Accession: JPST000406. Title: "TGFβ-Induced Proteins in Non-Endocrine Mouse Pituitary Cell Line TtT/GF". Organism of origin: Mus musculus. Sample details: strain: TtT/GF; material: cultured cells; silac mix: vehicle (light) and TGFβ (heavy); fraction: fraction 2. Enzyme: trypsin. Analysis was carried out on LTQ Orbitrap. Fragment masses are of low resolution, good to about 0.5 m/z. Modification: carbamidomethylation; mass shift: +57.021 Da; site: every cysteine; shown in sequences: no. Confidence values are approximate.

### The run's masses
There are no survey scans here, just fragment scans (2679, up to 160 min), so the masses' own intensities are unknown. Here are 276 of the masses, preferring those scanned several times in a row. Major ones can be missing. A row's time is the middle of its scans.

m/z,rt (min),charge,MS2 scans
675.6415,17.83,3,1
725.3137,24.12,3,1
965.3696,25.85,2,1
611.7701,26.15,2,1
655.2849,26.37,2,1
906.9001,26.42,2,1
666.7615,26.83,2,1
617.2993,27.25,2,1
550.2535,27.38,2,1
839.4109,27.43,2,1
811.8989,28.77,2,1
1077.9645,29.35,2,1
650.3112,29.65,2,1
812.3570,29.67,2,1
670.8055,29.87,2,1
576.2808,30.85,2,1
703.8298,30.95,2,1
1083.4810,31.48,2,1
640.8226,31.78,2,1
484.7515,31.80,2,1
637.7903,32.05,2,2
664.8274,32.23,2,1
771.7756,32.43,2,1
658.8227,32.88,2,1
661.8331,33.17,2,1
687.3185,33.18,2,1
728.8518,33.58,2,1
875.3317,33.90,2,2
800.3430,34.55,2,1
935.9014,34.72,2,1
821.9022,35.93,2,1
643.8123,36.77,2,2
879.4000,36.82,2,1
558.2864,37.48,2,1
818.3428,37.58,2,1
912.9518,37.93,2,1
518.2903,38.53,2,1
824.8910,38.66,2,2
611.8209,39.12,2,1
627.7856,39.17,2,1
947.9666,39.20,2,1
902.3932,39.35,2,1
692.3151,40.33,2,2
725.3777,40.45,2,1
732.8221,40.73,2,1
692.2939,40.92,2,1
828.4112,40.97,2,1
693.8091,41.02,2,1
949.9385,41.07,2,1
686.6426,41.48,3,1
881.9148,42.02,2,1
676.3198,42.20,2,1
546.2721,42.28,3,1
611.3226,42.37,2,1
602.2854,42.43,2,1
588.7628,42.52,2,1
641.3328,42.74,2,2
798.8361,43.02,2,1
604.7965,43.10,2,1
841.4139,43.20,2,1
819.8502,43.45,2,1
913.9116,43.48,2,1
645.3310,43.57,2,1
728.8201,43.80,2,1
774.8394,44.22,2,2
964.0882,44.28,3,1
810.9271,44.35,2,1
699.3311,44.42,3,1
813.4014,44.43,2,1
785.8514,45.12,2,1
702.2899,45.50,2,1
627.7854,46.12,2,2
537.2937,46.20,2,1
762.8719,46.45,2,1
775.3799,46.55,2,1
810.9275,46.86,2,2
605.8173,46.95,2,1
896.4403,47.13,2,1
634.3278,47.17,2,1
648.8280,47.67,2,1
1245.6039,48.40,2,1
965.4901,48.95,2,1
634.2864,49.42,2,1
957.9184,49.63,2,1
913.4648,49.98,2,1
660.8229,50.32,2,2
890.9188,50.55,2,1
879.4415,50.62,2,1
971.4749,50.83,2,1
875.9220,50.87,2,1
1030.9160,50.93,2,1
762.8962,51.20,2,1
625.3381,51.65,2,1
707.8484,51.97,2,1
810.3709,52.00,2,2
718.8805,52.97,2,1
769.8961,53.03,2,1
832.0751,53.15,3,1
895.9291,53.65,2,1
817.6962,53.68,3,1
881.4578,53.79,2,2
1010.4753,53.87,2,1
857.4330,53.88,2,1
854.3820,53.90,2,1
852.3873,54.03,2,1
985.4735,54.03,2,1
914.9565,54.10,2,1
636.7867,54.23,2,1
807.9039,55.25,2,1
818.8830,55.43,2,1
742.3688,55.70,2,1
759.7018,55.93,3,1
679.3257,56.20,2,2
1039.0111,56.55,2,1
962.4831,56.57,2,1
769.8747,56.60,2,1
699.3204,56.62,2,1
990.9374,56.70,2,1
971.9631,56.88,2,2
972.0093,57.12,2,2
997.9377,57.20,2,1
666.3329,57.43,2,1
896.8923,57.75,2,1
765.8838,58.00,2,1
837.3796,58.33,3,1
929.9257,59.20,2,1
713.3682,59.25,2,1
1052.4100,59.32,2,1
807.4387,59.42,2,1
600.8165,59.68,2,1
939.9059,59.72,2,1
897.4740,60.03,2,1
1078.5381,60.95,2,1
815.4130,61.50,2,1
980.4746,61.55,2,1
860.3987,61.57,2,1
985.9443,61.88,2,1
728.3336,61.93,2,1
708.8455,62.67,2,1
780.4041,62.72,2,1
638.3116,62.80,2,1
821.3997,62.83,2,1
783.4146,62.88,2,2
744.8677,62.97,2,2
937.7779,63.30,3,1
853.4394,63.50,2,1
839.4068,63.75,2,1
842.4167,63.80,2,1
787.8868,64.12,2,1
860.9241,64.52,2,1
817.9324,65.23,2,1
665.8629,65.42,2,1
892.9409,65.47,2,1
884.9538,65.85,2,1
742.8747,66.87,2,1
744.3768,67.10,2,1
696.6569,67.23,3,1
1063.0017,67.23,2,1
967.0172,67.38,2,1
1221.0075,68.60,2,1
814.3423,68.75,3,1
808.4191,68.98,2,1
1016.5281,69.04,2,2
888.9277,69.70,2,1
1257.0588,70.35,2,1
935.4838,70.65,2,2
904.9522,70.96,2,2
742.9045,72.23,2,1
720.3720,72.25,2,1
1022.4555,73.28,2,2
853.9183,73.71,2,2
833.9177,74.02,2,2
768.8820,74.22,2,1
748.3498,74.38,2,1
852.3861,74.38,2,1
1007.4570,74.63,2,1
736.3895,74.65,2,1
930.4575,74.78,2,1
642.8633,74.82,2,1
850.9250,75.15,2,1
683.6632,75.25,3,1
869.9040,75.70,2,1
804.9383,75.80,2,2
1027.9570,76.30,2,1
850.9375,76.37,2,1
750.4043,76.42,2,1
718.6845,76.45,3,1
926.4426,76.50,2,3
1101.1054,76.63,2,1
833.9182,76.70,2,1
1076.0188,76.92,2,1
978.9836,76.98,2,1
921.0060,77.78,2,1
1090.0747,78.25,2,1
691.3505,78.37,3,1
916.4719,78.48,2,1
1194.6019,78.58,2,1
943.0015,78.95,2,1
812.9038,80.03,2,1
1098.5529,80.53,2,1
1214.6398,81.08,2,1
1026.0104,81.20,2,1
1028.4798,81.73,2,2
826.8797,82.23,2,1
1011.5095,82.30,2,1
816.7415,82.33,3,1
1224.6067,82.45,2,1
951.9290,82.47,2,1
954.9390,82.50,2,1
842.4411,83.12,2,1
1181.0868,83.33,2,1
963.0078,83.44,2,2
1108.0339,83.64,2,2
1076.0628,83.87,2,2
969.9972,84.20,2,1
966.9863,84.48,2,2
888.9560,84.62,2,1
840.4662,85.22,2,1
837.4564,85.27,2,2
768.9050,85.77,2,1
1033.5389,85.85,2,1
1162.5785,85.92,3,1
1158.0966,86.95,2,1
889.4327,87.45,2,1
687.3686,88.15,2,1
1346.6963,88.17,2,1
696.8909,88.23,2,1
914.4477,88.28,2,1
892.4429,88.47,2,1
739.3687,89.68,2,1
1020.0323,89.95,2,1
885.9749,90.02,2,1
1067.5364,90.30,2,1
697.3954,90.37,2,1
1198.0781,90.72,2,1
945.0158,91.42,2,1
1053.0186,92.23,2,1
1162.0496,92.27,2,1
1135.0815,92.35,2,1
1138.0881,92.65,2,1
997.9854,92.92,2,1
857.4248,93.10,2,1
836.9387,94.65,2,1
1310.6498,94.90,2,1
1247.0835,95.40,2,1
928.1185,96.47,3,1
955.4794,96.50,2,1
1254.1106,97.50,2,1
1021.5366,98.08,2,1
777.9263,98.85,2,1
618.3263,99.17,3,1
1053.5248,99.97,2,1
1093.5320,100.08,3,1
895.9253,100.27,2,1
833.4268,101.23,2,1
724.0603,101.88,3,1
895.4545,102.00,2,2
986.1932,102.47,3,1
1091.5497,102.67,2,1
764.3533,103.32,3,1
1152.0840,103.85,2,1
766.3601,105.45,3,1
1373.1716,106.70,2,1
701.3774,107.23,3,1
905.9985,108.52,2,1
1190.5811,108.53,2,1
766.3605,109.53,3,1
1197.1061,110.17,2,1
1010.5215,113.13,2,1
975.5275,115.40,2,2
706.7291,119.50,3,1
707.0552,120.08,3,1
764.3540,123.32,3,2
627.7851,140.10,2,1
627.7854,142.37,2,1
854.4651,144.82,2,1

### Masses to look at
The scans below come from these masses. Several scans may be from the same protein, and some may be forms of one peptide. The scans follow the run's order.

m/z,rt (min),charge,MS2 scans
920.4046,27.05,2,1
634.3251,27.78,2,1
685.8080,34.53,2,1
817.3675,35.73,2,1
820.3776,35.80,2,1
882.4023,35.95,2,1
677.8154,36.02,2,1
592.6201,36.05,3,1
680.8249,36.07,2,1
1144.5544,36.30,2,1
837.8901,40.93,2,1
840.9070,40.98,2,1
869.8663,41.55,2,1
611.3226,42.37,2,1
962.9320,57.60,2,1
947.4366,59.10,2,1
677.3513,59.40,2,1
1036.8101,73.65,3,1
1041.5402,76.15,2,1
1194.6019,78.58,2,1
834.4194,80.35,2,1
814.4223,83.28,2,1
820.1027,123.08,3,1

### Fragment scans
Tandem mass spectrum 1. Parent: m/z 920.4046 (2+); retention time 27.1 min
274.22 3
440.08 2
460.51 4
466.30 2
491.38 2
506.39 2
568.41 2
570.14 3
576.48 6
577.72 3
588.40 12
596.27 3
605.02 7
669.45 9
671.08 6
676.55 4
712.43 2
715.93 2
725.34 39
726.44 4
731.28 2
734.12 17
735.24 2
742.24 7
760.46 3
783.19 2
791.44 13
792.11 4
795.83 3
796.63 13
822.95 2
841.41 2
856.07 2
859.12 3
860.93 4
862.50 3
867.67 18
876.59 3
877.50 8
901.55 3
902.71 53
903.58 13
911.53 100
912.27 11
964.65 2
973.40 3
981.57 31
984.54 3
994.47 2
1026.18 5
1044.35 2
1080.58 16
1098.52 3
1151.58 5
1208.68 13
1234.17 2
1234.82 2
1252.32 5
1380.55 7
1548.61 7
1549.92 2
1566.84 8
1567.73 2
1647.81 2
Interpretation: EEDEEGAVNAAHQGEVR, 0.99
Protein: Versican core protein (Vcan, E9PYH0)
Matched peaks:
274.22	y2
460.51	y4
576.48	y11^2+
588.40	y5
605.02	y12^2+
669.45	y13^2+
725.34	y6
726.44	y6 13C
734.12	y14^2+
742.24	b7-H2O
760.46	b7
791.44	y15^2+
796.63	y7
841.41	b8-H2O
856.07	y16^2+
867.67	y8
911.53	parent-H2O^2+
912.27	parent-NH3^2+
964.65	y9-NH3
973.40	b9
981.57	y9
1044.35	b10
1080.58	y10
1098.52	b11-NH3
1151.58	y11
1208.68	y12
1380.55	b13
1548.61	b15-H2O
1566.84	b15
1567.73	b15 13C
1647.81	b16-H2O

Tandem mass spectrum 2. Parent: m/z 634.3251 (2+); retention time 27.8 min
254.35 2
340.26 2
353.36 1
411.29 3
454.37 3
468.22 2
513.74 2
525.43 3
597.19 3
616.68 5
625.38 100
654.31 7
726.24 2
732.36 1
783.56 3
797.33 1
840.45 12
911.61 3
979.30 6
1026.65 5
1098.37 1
Interpretation: QLDAGEEATVTK(+6.02), 0.99
Protein: Prolyl 4-hydroxylase subunit alpha-2 (P4ha2, Q60716)
Matched peaks:
254.35	y2
340.26	b3-NH3
353.36	y3
411.29	b4-NH3
454.37	y4
468.22	b5-NH3
525.43	y5
625.38	parent-H2O^2+
726.24	b7-NH3
783.56	y7
797.33	b8-NH3
840.45	y8
911.61	y9
1026.65	y10

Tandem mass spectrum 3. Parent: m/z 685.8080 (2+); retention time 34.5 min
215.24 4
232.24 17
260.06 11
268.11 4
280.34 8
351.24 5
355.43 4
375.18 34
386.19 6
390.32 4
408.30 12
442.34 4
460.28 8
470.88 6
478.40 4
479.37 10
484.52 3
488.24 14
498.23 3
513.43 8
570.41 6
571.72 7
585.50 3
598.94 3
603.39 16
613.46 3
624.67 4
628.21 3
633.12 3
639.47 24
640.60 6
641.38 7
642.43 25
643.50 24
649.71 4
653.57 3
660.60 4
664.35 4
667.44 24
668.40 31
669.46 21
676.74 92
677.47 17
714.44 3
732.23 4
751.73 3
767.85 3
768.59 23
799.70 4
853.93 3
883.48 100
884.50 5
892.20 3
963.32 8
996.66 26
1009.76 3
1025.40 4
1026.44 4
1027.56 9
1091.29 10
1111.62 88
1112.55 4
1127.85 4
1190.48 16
Interpretation: CVDIDECAQVR(+6.02), 0.99
Protein: Latent-transforming growth factor beta-binding protein 1 (Ltbp1, Q8CG19)
Matched peaks:
232.24	a2
260.06	b2
280.34	y2
375.18	b3
390.32	y3-H2O
408.30	y3
442.34	y7^2+
460.28	a4
479.37	y4
488.24	b4
603.39	b5
639.47	y5
640.60	y5 13C
676.74	parent-H2O^2+
714.44	b6-H2O
732.23	b6
768.59	y6
883.48	y7
884.50	y7 13C
892.20	b7
963.32	b8
996.66	y8
1091.29	b9
1111.62	y9
1112.55	y9 13C
1190.48	b10

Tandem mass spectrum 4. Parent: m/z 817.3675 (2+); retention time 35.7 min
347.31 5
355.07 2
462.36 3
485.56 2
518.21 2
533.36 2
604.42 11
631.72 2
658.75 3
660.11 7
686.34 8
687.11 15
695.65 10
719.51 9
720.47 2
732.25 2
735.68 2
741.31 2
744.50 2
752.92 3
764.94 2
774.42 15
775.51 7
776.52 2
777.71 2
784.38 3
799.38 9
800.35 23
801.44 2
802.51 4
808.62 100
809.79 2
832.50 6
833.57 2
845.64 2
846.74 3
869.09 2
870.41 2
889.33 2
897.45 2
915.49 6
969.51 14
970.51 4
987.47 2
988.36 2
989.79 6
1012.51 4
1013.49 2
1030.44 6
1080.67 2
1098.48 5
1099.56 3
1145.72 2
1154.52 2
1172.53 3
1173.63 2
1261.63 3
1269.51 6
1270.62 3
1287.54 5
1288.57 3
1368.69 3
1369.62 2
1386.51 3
Interpretation: EDQYEHLDAADVTK, 0.99
Protein: Heat shock 70 kDa protein 4 (Hspa4, Q61316)
Matched peaks:
347.31	y3
462.36	y4
485.56	y9^2+
518.21	b4-H2O
533.36	y5
604.42	y6
686.34	y12-H2O^2+
695.65	y12^2+
719.51	y7
720.47	y7 13C
752.92	y13^2+
774.42	a6
784.38	b6-H2O
802.51	b6
808.62	parent-H2O^2+
832.50	y8
833.57	y8 13C
897.45	b7-H2O
915.49	b7
969.51	y9
970.51	y9 13C
1012.51	b8-H2O
1030.44	b8
1154.52	b10-H2O
1172.53	b10
1173.63	b10 13C
1261.63	y11
1269.51	b11-H2O
1287.54	b11
1288.57	b11 13C
1368.69	b12-H2O
1386.51	b12

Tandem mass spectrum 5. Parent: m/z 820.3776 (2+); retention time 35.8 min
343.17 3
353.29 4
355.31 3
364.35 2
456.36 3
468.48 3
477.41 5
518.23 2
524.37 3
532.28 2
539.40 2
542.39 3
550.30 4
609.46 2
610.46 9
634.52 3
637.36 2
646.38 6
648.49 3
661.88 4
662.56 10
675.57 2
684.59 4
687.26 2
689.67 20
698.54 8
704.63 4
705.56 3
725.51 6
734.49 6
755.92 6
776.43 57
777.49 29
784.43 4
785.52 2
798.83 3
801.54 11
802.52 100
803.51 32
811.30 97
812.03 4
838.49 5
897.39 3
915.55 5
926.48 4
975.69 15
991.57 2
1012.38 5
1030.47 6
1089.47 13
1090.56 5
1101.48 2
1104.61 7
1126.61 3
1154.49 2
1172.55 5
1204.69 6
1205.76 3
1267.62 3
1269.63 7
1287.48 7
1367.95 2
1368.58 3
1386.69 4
Compared with scan 4, the neutral mass is about 6.02 Da heavier. Recurring here: scan 4's b6, b7, b8, b10, b11 and b12. Moved by the same mass: scan 4's y3 to 353.29, y4 to 468.48, y5 to 539.40, y6 to 610.46, y7 to 725.51.
Interpretation: EDQYEHLDAADVTK(+6.02), 0.99
Protein: Heat shock 70 kDa protein 4 (Hspa4, Q61316)
Matched peaks:
353.29	y3
355.31	b3-H2O
468.48	y4
518.23	b4-H2O
539.40	y5
610.46	y6
634.52	y11^2+
637.36	a5
648.49	b5-NH3
689.67	y12-H2O^2+
698.54	y12^2+
725.51	y7
755.92	y13^2+
784.43	b6-H2O
802.52	b6
803.51	b6 13C
811.30	parent-H2O^2+
838.49	y8
897.39	b7-H2O
915.55	b7
975.69	y9
1012.38	b8-H2O
1030.47	b8
1101.48	b9
1104.61	y10
1154.49	b10-H2O
1172.55	b10
1267.62	y11
1269.63	b11-H2O
1287.48	b11
1368.58	b12-H2O
1386.69	b12

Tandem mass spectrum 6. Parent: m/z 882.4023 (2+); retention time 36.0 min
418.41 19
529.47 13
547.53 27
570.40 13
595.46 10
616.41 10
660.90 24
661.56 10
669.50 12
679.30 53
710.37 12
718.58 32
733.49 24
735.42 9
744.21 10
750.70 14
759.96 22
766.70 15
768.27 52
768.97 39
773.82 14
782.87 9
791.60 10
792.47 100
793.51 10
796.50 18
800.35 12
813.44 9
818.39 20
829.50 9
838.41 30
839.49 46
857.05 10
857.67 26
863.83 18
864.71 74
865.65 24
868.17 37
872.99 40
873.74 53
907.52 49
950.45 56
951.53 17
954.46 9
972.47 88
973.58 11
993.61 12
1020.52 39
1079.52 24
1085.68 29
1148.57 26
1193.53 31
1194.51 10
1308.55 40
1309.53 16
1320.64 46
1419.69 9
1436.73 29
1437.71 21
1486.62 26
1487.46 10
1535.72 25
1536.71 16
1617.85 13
Interpretation: GAAEDGDKLDIGNTEMK, 0.99
Protein: B-cell receptor-associated protein 31 (Bcap31, Q61335)
Matched peaks:
616.41	b7
660.90	y12^2+
679.30	y6
718.58	y13^2+
744.21	b8
782.87	y14^2+
792.47	y7
793.51	y7 13C
818.39	y15^2+
839.49	b9-H2O
873.74	parent-H2O^2+
907.52	y8
954.46	b10-H2O
972.47	b10
973.58	b10 13C
1020.52	y9
1085.68	b11
1148.57	y10
1320.64	y12
1486.62	b15
1487.46	b15 13C
1617.85	b16 or y15-H2O

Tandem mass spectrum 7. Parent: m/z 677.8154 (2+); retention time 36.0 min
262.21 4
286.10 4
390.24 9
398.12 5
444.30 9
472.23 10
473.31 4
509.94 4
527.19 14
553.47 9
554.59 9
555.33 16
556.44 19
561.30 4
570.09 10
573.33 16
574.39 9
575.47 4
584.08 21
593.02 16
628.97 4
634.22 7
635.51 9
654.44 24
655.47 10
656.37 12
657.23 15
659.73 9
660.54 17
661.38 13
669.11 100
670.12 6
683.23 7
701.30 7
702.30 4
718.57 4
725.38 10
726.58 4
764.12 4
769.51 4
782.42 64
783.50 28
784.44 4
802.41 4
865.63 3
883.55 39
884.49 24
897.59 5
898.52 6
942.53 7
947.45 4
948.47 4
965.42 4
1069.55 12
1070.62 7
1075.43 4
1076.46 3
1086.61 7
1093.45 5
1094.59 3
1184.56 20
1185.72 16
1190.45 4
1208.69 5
Interpretation: VADWTGATYQDK, 0.99
Protein: Eukaryotic translation initiation factor 3 subunit D (Eif3d, O70194)
Matched peaks:
262.21	y2
286.10	b3
390.24	y3
444.30	a4
472.23	b4
473.31	b4 13C
553.47	y4
555.33	b5-H2O
573.33	b5
593.02	y10^2+
654.44	y5
655.47	y5 13C
669.11	parent-H2O^2+
701.30	b7
702.30	b7 13C
725.38	y6
782.42	y7
783.50	y7 13C
802.41	b8
883.55	y8
884.49	y8 13C
947.45	b9-H2O
965.42	b9
1069.55	y9
1070.62	y9 13C
1075.43	b10-H2O
1093.45	b10
1094.59	b10 13C
1184.56	y10
1185.72	y10 13C
1208.69	b11

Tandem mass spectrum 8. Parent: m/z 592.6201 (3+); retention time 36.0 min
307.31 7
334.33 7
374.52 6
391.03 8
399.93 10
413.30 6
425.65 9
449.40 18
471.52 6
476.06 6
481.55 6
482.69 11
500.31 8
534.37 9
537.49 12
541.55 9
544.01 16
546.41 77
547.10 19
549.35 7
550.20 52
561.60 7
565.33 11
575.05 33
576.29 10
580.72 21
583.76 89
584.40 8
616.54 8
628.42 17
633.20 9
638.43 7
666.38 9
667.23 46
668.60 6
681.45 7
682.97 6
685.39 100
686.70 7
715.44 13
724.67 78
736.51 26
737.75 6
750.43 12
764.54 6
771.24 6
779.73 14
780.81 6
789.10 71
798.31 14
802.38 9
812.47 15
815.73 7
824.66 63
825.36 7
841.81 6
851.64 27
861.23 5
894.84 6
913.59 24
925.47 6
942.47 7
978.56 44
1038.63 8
Compared with scan 6, this peptide measures about 12.05 Da heavier. Moved by the same mass, divided by the ion's charge: scan 6's y12^2+ to 667.23, y13^2+ to 724.67, y14^2+ to 789.10, y15^2+ to 824.66.
Interpretation: GAAEDGDK(+6.02)LDIGNTEMK(+6.02), 0.99
Protein: B-cell receptor-associated protein 31 (Bcap31, Q61335)
Matched peaks:
399.93	y7^2+
413.30	y3
537.49	b11-H2O^2+
546.41	b11^2+
550.20	y15^3+
575.05	b12^2+
580.72	y10^2+
628.42	y5
638.43	y11^2+
667.23	y12^2+
685.39	y6
715.44	y13-H2O^2+
724.67	y13^2+
750.43	b8
789.10	y14^2+
812.47	b16^2+
824.66	y15^2+
913.59	y8
978.56	b10

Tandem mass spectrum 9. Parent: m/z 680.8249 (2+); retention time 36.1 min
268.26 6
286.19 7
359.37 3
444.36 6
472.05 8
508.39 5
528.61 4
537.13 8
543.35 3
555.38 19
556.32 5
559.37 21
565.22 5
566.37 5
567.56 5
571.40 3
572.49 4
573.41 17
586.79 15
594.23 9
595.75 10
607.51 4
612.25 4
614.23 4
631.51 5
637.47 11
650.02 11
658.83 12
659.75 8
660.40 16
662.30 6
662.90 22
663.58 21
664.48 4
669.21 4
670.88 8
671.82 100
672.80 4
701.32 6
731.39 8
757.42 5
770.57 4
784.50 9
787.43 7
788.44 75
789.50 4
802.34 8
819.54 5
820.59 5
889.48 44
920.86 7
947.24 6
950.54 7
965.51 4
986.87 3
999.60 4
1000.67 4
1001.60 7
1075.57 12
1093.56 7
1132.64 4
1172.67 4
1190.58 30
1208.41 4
Relative to scan 7, the neutral mass is about 6.02 Da heavier. The peaks in common include that scan's b3, b5, b7, b8, b9 and b10. Shifted by that mass: scan 7's y4 to 559.37, y5 to 660.40, y6 to 731.39, y7 to 788.44, y8 to 889.48.
Interpretation: VADWTGATYQDK(+6.02), 0.99
Protein: Eukaryotic translation initiation factor 3 subunit D (Eif3d, O70194)
Matched peaks:
286.19	b3
444.36	a4
555.38	b5-H2O
559.37	y4
573.41	b5
586.79	y10-H2O^2+
595.75	y10^2+
612.25	b6-H2O
660.40	y5
671.82	parent-H2O^2+
701.32	b7
731.39	y6
784.50	b8-H2O
788.44	y7
789.50	y7 13C
802.34	b8
889.48	y8
965.51	b9
1075.57	y9
1093.56	b10
1172.67	y10-H2O
1190.58	y10

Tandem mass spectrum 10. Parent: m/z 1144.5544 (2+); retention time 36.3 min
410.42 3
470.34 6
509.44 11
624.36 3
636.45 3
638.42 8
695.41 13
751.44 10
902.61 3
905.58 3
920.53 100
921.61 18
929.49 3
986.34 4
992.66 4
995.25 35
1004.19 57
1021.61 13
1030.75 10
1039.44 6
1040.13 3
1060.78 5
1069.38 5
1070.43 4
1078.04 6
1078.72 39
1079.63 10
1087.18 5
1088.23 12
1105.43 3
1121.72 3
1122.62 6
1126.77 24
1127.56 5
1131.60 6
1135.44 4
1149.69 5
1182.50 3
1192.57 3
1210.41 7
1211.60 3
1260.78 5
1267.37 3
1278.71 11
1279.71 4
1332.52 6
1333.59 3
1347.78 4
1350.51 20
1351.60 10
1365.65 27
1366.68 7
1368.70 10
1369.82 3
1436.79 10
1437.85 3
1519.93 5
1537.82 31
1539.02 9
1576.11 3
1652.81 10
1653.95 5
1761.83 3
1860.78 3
Interpretation: LPAPQEDTASEAGTPQGEVQTR(+6.02), 0.99
Protein: RNA-binding protein Raly (Raly, Q64012)
Matched peaks:
410.42	y3
509.44	y4
636.45	b6
638.42	y5
695.41	y6
751.44	b7
902.61	y8-H2O
905.58	b9-H2O
920.53	y8
921.61	y8 13C
992.66	b10-H2O
995.25	y19-H2O^2+
1004.19	y19^2+
1021.61	y9
1030.75	y20-H2O^2+
1078.72	y10
1079.63	y10 13C
1088.23	y21^2+
1121.72	b11-H2O
1122.62	b11-NH3
1131.60	y11-H2O
1149.69	y11
1192.57	b12-H2O
1260.78	y12-H2O
1278.71	y12
1279.71	y12 13C
1347.78	y13-H2O
1365.65	y13
1366.68	y13 13C
1368.70	b14
1369.82	b14 13C
1436.79	y14
1519.93	y15-H2O
1537.82	y15
1652.81	y16
1653.95	y16 13C
1761.83	b18-H2O

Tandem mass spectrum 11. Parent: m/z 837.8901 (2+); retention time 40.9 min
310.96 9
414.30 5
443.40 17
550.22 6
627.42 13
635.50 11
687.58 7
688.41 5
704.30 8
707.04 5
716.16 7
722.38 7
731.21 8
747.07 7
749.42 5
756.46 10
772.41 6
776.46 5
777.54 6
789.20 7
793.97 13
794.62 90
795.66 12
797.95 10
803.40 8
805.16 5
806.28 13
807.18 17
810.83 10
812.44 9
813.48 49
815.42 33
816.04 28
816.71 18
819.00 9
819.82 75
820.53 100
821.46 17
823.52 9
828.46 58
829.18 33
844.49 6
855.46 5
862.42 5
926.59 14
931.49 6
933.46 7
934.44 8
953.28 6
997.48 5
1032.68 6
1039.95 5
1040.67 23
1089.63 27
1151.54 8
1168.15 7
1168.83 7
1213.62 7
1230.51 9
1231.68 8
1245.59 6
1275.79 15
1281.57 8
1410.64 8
Interpretation: YTELQNLGETDEEK(+6.02), 0.99
Protein: Small ribosomal subunit protein mS23 (Mrps23, Q8VE22)
Matched peaks:
627.42	y5
635.50	b5
749.42	b6
756.46	y6
813.48	y7
828.46	parent-H2O^2+
844.49	b7-H2O
862.42	b7
926.59	y8
1040.67	y9
1151.54	y10-NH3
1410.64	y12

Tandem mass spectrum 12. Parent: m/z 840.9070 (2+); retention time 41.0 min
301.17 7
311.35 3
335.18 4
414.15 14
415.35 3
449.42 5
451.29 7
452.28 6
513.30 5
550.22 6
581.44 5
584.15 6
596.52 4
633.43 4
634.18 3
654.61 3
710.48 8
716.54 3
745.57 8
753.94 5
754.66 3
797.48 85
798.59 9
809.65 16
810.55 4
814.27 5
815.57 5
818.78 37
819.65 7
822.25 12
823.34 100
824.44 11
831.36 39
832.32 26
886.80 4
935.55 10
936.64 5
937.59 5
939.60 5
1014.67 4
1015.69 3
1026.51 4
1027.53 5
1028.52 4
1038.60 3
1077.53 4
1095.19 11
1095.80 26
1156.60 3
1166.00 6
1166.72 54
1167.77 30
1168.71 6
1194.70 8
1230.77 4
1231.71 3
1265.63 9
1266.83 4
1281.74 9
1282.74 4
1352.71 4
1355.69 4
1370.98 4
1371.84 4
Interpretation: EQAASVGTQVEEAAER(+6.02), 0.90
Protein: E3 ubiquitin-protein ligase TRIM56 (Trim56, Q80VI1)
Matched peaks:
301.17	a3
311.35	b3-H2O
581.44	y5
710.48	y6
716.54	a8
809.65	y7
810.55	y7 13C
1038.60	y9
1077.53	y10-H2O
1095.80	y10
1194.70	y11
1281.74	y12
1352.71	y13
1371.84	b14

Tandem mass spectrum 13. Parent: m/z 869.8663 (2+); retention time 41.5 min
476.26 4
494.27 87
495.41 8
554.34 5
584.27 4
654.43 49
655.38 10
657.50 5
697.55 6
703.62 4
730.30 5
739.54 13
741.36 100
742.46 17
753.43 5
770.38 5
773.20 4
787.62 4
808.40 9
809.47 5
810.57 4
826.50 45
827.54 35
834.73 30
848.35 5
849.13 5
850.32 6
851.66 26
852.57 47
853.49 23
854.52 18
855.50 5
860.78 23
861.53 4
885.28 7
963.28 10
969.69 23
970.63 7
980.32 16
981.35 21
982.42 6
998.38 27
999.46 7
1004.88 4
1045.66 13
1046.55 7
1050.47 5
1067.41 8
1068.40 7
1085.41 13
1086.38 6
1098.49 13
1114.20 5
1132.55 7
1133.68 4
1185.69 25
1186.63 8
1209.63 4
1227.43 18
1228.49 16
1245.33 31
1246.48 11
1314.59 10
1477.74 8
Interpretation: FNYESEDISCPSER(+6.02), 0.99
Protein: Anoctamin-6 (Ano6, Q6P9J9)
Matched peaks:
494.27	y4
495.41	y4 13C
554.34	b4
654.43	y5
655.38	y5 13C
739.54	y12^2+
741.36	y6
742.46	y6 13C
753.43	b6-NH3
770.38	b6
860.78	parent-H2O^2+
885.28	b7
969.69	y8
970.63	y8 13C
980.32	b8-H2O
981.35	b8-NH3
982.42	b8-NH3 13C
998.38	b8
999.46	b8 13C
1067.41	b9-H2O
1085.41	b9
1086.38	b9 13C
1098.49	y9
1185.69	y10
1186.63	y10 13C
1227.43	b10-H2O
1245.33	b10
1246.48	b10 13C
1314.59	y11
1477.74	y12

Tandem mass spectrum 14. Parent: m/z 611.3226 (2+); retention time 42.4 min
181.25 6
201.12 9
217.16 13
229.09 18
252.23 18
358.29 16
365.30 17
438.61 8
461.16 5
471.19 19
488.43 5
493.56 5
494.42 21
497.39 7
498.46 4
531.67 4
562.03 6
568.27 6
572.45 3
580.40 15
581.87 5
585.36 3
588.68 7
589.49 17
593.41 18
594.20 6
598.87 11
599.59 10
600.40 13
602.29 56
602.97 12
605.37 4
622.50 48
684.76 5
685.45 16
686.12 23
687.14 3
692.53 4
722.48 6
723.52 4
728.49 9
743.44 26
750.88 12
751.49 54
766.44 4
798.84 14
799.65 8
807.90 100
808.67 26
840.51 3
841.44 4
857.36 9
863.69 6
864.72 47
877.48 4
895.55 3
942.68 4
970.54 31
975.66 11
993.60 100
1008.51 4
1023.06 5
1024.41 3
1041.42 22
Interpretation: VEELEQELAR(+6.02), 0.99
Protein: Ubiquitin-like modifier-activating enzyme 5 (Uba5, Q8VE47)
Matched peaks:
181.25	y1
201.12	a2
229.09	b2
252.23	y2
358.29	b3
365.30	y3
471.19	b4
494.42	y4
497.39	y8^2+
562.03	y9^2+
572.45	a5
600.40	b5
602.29	parent-H2O^2+
605.37	y5-NH3
622.50	y5
728.49	b6
751.49	y6
840.51	b7-NH3
857.36	b7
864.72	y7
970.54	b8
975.66	y8-H2O
993.60	y8

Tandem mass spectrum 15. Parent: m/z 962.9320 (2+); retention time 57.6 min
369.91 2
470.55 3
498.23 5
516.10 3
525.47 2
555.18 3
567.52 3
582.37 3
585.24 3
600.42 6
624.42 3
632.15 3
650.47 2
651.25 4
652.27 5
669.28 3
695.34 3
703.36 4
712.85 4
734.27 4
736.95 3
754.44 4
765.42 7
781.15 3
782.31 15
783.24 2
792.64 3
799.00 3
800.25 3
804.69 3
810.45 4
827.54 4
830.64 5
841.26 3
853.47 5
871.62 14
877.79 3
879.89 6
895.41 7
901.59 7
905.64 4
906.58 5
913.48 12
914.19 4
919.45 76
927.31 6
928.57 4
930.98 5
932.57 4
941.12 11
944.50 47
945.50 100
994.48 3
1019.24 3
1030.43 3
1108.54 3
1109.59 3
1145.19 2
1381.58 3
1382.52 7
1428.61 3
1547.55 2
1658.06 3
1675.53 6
Interpretation: GWNGQCLDVDECLQPK(+6.02), 0.90
Protein: Latent-transforming growth factor beta-binding protein 1 (Ltbp1, Q8CG19)
Matched peaks:
555.18	y9^2+
651.25	y5
703.36	b6
841.26	y14^2+
895.41	y7
913.48	b8-H2O
914.19	b8-NH3
994.48	y8
1030.43	b9
1109.59	y9
1145.19	b10
1382.52	y11
1547.55	b13
1675.53	b14

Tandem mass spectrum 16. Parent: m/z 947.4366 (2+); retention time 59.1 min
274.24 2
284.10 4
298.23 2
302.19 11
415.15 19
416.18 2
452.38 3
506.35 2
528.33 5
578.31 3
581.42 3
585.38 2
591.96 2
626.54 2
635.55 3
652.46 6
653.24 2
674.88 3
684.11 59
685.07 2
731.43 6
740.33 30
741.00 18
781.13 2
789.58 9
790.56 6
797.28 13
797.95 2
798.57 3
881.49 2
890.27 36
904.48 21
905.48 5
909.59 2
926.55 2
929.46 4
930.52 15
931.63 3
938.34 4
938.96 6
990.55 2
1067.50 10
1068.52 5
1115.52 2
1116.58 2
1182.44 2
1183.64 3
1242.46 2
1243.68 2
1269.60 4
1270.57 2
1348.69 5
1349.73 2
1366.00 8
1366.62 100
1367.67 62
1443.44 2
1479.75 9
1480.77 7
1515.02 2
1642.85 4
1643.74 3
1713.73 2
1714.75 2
Interpretation: DWILPSDYDHAEAEAR(+6.02), 0.99
Protein: Calumenin (Calu, O35887)
Matched peaks:
274.24	a2
284.10	b2-H2O
302.19	b2
415.15	b3
416.18	b3 13C
452.38	y4
528.33	b4
581.42	y5
652.46	y6
674.88	y12-H2O^2+
684.11	y12^2+
731.43	y13-H2O^2+
740.33	y13^2+
789.58	y7
790.56	y7 13C
797.28	y14^2+
890.27	y15^2+
904.48	y8
905.48	y8 13C
990.55	b8
1067.50	y9
1068.52	y9 13C
1242.46	b10
1269.60	y11
1270.57	y11 13C
1348.69	y12-H2O
1349.73	y12-H2O 13C
1366.62	y12
1367.67	y12 13C
1479.75	y13
1480.77	y13 13C
1642.85	b14
1643.74	b14 13C
1713.73	b15
1714.75	b15 13C

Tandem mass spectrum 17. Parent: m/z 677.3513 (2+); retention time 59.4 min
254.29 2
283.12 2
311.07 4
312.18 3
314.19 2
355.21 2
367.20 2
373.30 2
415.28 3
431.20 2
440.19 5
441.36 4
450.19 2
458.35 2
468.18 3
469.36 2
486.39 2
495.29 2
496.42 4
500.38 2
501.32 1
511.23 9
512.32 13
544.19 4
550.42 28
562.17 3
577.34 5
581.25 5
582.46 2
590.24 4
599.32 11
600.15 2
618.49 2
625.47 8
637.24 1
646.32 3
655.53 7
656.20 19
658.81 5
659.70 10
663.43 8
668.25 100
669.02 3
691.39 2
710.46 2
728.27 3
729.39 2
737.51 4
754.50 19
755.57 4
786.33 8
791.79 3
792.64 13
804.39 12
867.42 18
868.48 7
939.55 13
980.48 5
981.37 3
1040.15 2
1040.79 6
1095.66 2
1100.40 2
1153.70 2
Interpretation: no confident match

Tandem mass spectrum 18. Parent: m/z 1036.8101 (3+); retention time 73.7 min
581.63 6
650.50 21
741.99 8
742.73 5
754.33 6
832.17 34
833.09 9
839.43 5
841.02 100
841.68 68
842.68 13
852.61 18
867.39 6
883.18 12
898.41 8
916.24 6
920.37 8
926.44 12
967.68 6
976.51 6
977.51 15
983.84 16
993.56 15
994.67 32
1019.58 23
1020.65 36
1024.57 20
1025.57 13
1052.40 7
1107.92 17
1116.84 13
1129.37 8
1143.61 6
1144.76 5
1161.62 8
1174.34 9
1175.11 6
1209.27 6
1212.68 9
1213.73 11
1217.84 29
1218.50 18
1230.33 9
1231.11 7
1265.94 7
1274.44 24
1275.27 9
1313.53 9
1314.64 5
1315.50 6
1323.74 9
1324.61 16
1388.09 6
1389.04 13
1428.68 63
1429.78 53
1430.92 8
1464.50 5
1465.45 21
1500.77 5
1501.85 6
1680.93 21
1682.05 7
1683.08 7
Interpretation: FWEVISDEHGIDPTGTYHGDSDLQLDR(+6.02), 0.99
Protein: Tubulin beta-5 chain (Tubb5, P99024)
Matched peaks:
581.63	y10^2+
650.50	y5
741.99	y13^2+
832.17	y15-H2O^2+
841.02	y15^2+
852.61	y7
883.18	y24^3+
898.41	y16^2+
967.68	y8
983.84	y18^2+
1024.57	y9
1025.57	y9 13C
1052.40	y19^2+
1116.84	y20^2+
1129.37	b20^2+
1161.62	y10
1174.34	y21^2+
1217.84	y22^2+
1230.33	b22^2+
1274.44	y23^2+
1313.53	b11
1314.64	b11 13C
1323.74	y24^2+
1324.61	y11
1388.09	y25^2+
1428.68	b12
1429.78	b12 13C
1680.93	y15
1682.05	y15 13C

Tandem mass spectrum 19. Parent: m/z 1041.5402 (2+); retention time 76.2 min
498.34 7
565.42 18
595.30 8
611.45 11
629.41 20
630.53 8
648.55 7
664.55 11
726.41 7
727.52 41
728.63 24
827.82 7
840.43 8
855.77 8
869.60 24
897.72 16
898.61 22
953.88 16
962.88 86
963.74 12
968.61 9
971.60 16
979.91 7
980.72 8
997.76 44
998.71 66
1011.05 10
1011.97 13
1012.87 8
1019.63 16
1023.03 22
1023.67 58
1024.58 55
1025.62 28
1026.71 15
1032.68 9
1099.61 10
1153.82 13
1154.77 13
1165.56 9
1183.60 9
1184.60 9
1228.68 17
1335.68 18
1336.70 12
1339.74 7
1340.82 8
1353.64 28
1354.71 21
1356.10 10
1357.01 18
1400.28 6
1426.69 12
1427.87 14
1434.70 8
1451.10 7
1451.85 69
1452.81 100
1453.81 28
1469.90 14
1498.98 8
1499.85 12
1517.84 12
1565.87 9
Interpretation: EELQLLQEQGSYVGEVVR(+6.02), 0.98
Protein: 26S proteasome regulatory subunit 8 (Psmc5, P62196)
Matched peaks:
565.42	y5
595.30	b5-H2O
664.55	y6
726.41	b6
827.82	y7
971.60	y9
1032.68	parent-H2O^2+
1099.61	y10
1228.68	y11
1339.74	y12-NH3
1452.81	y13-NH3
1453.81	y13-NH3 13C
1469.90	y13
1499.85	b13-H2O
1517.84	b13
1565.87	y14-NH3

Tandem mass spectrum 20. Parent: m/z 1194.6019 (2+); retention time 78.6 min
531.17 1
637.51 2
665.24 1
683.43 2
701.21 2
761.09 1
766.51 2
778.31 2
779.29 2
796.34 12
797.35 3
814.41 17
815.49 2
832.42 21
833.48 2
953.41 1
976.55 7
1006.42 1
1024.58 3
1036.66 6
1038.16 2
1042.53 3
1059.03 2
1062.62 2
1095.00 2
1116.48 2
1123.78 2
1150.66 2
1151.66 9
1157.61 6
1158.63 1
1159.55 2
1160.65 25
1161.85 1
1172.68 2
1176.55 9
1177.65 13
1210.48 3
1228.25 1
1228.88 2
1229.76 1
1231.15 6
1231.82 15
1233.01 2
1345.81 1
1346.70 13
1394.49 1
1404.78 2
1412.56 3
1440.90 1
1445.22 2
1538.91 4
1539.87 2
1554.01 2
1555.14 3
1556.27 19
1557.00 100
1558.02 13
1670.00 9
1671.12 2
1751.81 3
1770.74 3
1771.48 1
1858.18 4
Interpretation: AAEQMSTLPIDAPSPLENLEQK(+6.02), 0.99
Protein: Microtubule-associated protein 4 (Map4, P27546)
Matched peaks:
701.21	b7-H2O
814.41	b8-H2O
832.42	b8
833.48	b8 13C
976.55	y8
1024.58	b10-H2O
1042.53	b10
1059.03	y19^2+
1157.61	b11
1158.63	b11 13C
1160.65	y10
1161.85	y10 13C
1210.48	b12-H2O
1231.82	y11
1233.01	y11 13C
1346.70	y12
1412.56	b14
1538.91	y14-H2O
1557.00	y14
1558.02	y14 13C
1670.00	y15
1671.12	y15 13C
1751.81	b17
1858.18	y17

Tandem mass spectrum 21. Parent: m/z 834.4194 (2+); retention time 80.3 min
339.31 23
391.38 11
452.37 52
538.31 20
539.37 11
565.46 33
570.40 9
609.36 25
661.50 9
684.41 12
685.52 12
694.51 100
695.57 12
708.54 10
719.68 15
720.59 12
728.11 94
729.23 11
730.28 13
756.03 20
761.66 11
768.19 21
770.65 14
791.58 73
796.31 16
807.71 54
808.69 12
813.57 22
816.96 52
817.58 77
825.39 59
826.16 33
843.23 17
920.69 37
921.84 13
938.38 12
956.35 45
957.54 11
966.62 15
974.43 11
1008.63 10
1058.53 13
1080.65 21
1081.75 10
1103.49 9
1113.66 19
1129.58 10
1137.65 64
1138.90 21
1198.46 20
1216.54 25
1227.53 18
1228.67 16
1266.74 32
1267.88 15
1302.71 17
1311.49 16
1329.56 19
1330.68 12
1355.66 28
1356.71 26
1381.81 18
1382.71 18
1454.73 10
Interpretation: GAGTDEGCLIEILASR(+6.02), 0.99
Protein: Annexin A4 (Anxa4, P97429)
Matched peaks:
339.31	y3
452.37	y4
565.46	y5
694.51	y6
695.57	y6 13C
730.28	b8-H2O
770.65	y14^2+
807.71	y7
808.69	y7 13C
825.39	parent-H2O^2+
920.69	y8
921.84	y8 13C
974.43	b10
1080.65	y9
1081.75	y9 13C
1103.49	b11
1137.65	y10
1216.54	b12
1266.74	y11
1267.88	y11 13C
1329.56	b13
1330.68	b13 13C
1381.81	y12
1382.71	b14-H2O

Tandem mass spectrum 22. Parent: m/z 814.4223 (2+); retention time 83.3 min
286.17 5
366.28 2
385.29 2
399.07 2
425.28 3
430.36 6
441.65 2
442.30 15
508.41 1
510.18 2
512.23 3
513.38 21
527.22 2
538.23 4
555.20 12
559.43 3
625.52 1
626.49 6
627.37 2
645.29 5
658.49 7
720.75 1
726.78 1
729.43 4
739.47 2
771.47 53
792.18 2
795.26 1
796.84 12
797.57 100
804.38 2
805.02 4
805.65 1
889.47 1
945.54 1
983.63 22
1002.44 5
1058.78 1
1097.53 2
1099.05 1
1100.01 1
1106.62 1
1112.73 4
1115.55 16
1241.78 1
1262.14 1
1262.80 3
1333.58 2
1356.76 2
Interpretation: AVTDEEPFLIFANR(+6.02), 0.99
Protein: Prolow-density lipoprotein receptor-related protein 1 (Lrp1, Q91ZX7)
Matched peaks:
366.28	y3
513.38	y4
626.49	y5
645.29	b6
729.43	y12^2+
739.47	y6
889.47	b8
983.63	y8
1002.44	b9
1097.53	b10-H2O
1112.73	y9
1115.55	b10
1262.80	b11
1333.58	b12

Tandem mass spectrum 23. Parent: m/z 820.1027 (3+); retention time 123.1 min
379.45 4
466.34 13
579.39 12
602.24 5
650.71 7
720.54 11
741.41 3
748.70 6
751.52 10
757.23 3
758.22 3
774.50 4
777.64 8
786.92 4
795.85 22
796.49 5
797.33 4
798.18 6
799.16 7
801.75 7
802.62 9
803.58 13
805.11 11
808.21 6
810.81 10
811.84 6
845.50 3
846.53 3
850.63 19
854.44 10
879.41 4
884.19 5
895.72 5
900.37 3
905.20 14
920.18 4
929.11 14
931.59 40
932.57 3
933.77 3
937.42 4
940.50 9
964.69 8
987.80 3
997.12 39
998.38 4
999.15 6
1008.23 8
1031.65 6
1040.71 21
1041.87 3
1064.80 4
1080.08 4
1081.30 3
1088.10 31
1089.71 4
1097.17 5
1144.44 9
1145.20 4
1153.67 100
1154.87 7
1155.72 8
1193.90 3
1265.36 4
Interpretation: AVSDASAGDYGSAIETLVTAISLIK(+6.02), 0.99
Protein: Cleavage and polyadenylation specificity factor subunit 6 (Cpsf6, Q6NVF9)
Matched peaks:
379.45	y3
466.34	y4
579.39	y5
602.24	b7
751.52	y7
774.50	b9
795.85	b17-H2O^2+
805.11	b17^2+
850.63	y8
854.44	b18^2+
905.20	b19^2+
929.11	y18^2+
931.59	b20-H2O^2+
937.42	b10
940.50	b20^2+
964.69	y19^2+
997.12	b21^2+
1008.23	y20^2+
1040.71	b22^2+
1064.80	y10
1088.10	b23-H2O^2+
1097.17	b23^2+
1144.44	y23^2+ or b24-H2O^2+
1153.67	b24^2+
1193.90	y11

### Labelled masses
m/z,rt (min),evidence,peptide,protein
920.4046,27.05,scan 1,EEDEEGAVNAAHQGEVR,Vcan
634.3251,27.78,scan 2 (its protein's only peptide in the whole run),QLDAGEEATVTK(+6.02),P4ha2 (rests on one peptide)
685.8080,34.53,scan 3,CVDIDECAQVR(+6.02),Ltbp1
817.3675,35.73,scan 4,EDQYEHLDAADVTK,Hspa4
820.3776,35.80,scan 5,EDQYEHLDAADVTK(+6.02),Hspa4
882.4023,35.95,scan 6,GAAEDGDKLDIGNTEMK,Bcap31
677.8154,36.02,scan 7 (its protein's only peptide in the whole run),VADWTGATYQDK,Eif3d (rests on one peptide)
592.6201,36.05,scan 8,GAAEDGDK(+6.02)LDIGNTEMK(+6.02),Bcap31
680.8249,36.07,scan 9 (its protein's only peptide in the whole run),VADWTGATYQDK(+6.02),Eif3d (rests on one peptide)
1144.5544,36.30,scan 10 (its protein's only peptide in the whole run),LPAPQEDTASEAGTPQGEVQTR(+6.02),Raly (rests on one peptide)
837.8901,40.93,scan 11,YTELQNLGETDEEK(+6.02),Mrps23
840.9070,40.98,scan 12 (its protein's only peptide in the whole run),EQAASVGTQVEEAAER(+6.02),Trim56 (rests on one peptide)
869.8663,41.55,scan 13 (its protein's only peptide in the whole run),FNYESEDISCPSER(+6.02),Ano6 (rests on one peptide)
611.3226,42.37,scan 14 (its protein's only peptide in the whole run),VEELEQELAR(+6.02),Uba5 (rests on one peptide)
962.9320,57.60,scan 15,GWNGQCLDVDECLQPK(+6.02),Ltbp1
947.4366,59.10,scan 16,DWILPSDYDHAEAEAR(+6.02),Calu
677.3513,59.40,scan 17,unknown,-
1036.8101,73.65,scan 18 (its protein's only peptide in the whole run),FWEVISDEHGIDPTGTYHGDSDLQLDR(+6.02),Tubb5 (rests on one peptide)
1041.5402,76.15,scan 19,EELQLLQEQGSYVGEVVR(+6.02),Psmc5
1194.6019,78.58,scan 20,AAEQMSTLPIDAPSPLENLEQK(+6.02),Map4
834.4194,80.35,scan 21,GAGTDEGCLIEILASR(+6.02),Anxa4
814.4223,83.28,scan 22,AVTDEEPFLIFANR(+6.02),Lrp1
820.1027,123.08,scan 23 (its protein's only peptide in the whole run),AVSDASAGDYGSAIETLVTAISLIK(+6.02),Cpsf6 (rests on one peptide)

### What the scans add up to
- Scans 3 and 15: 2 peptides of Latent-transforming growth factor beta-binding protein 1 (Ltbp1, Q8CG19). These scans cover residues 905-915 and 1023-1038 of its 1712 residues.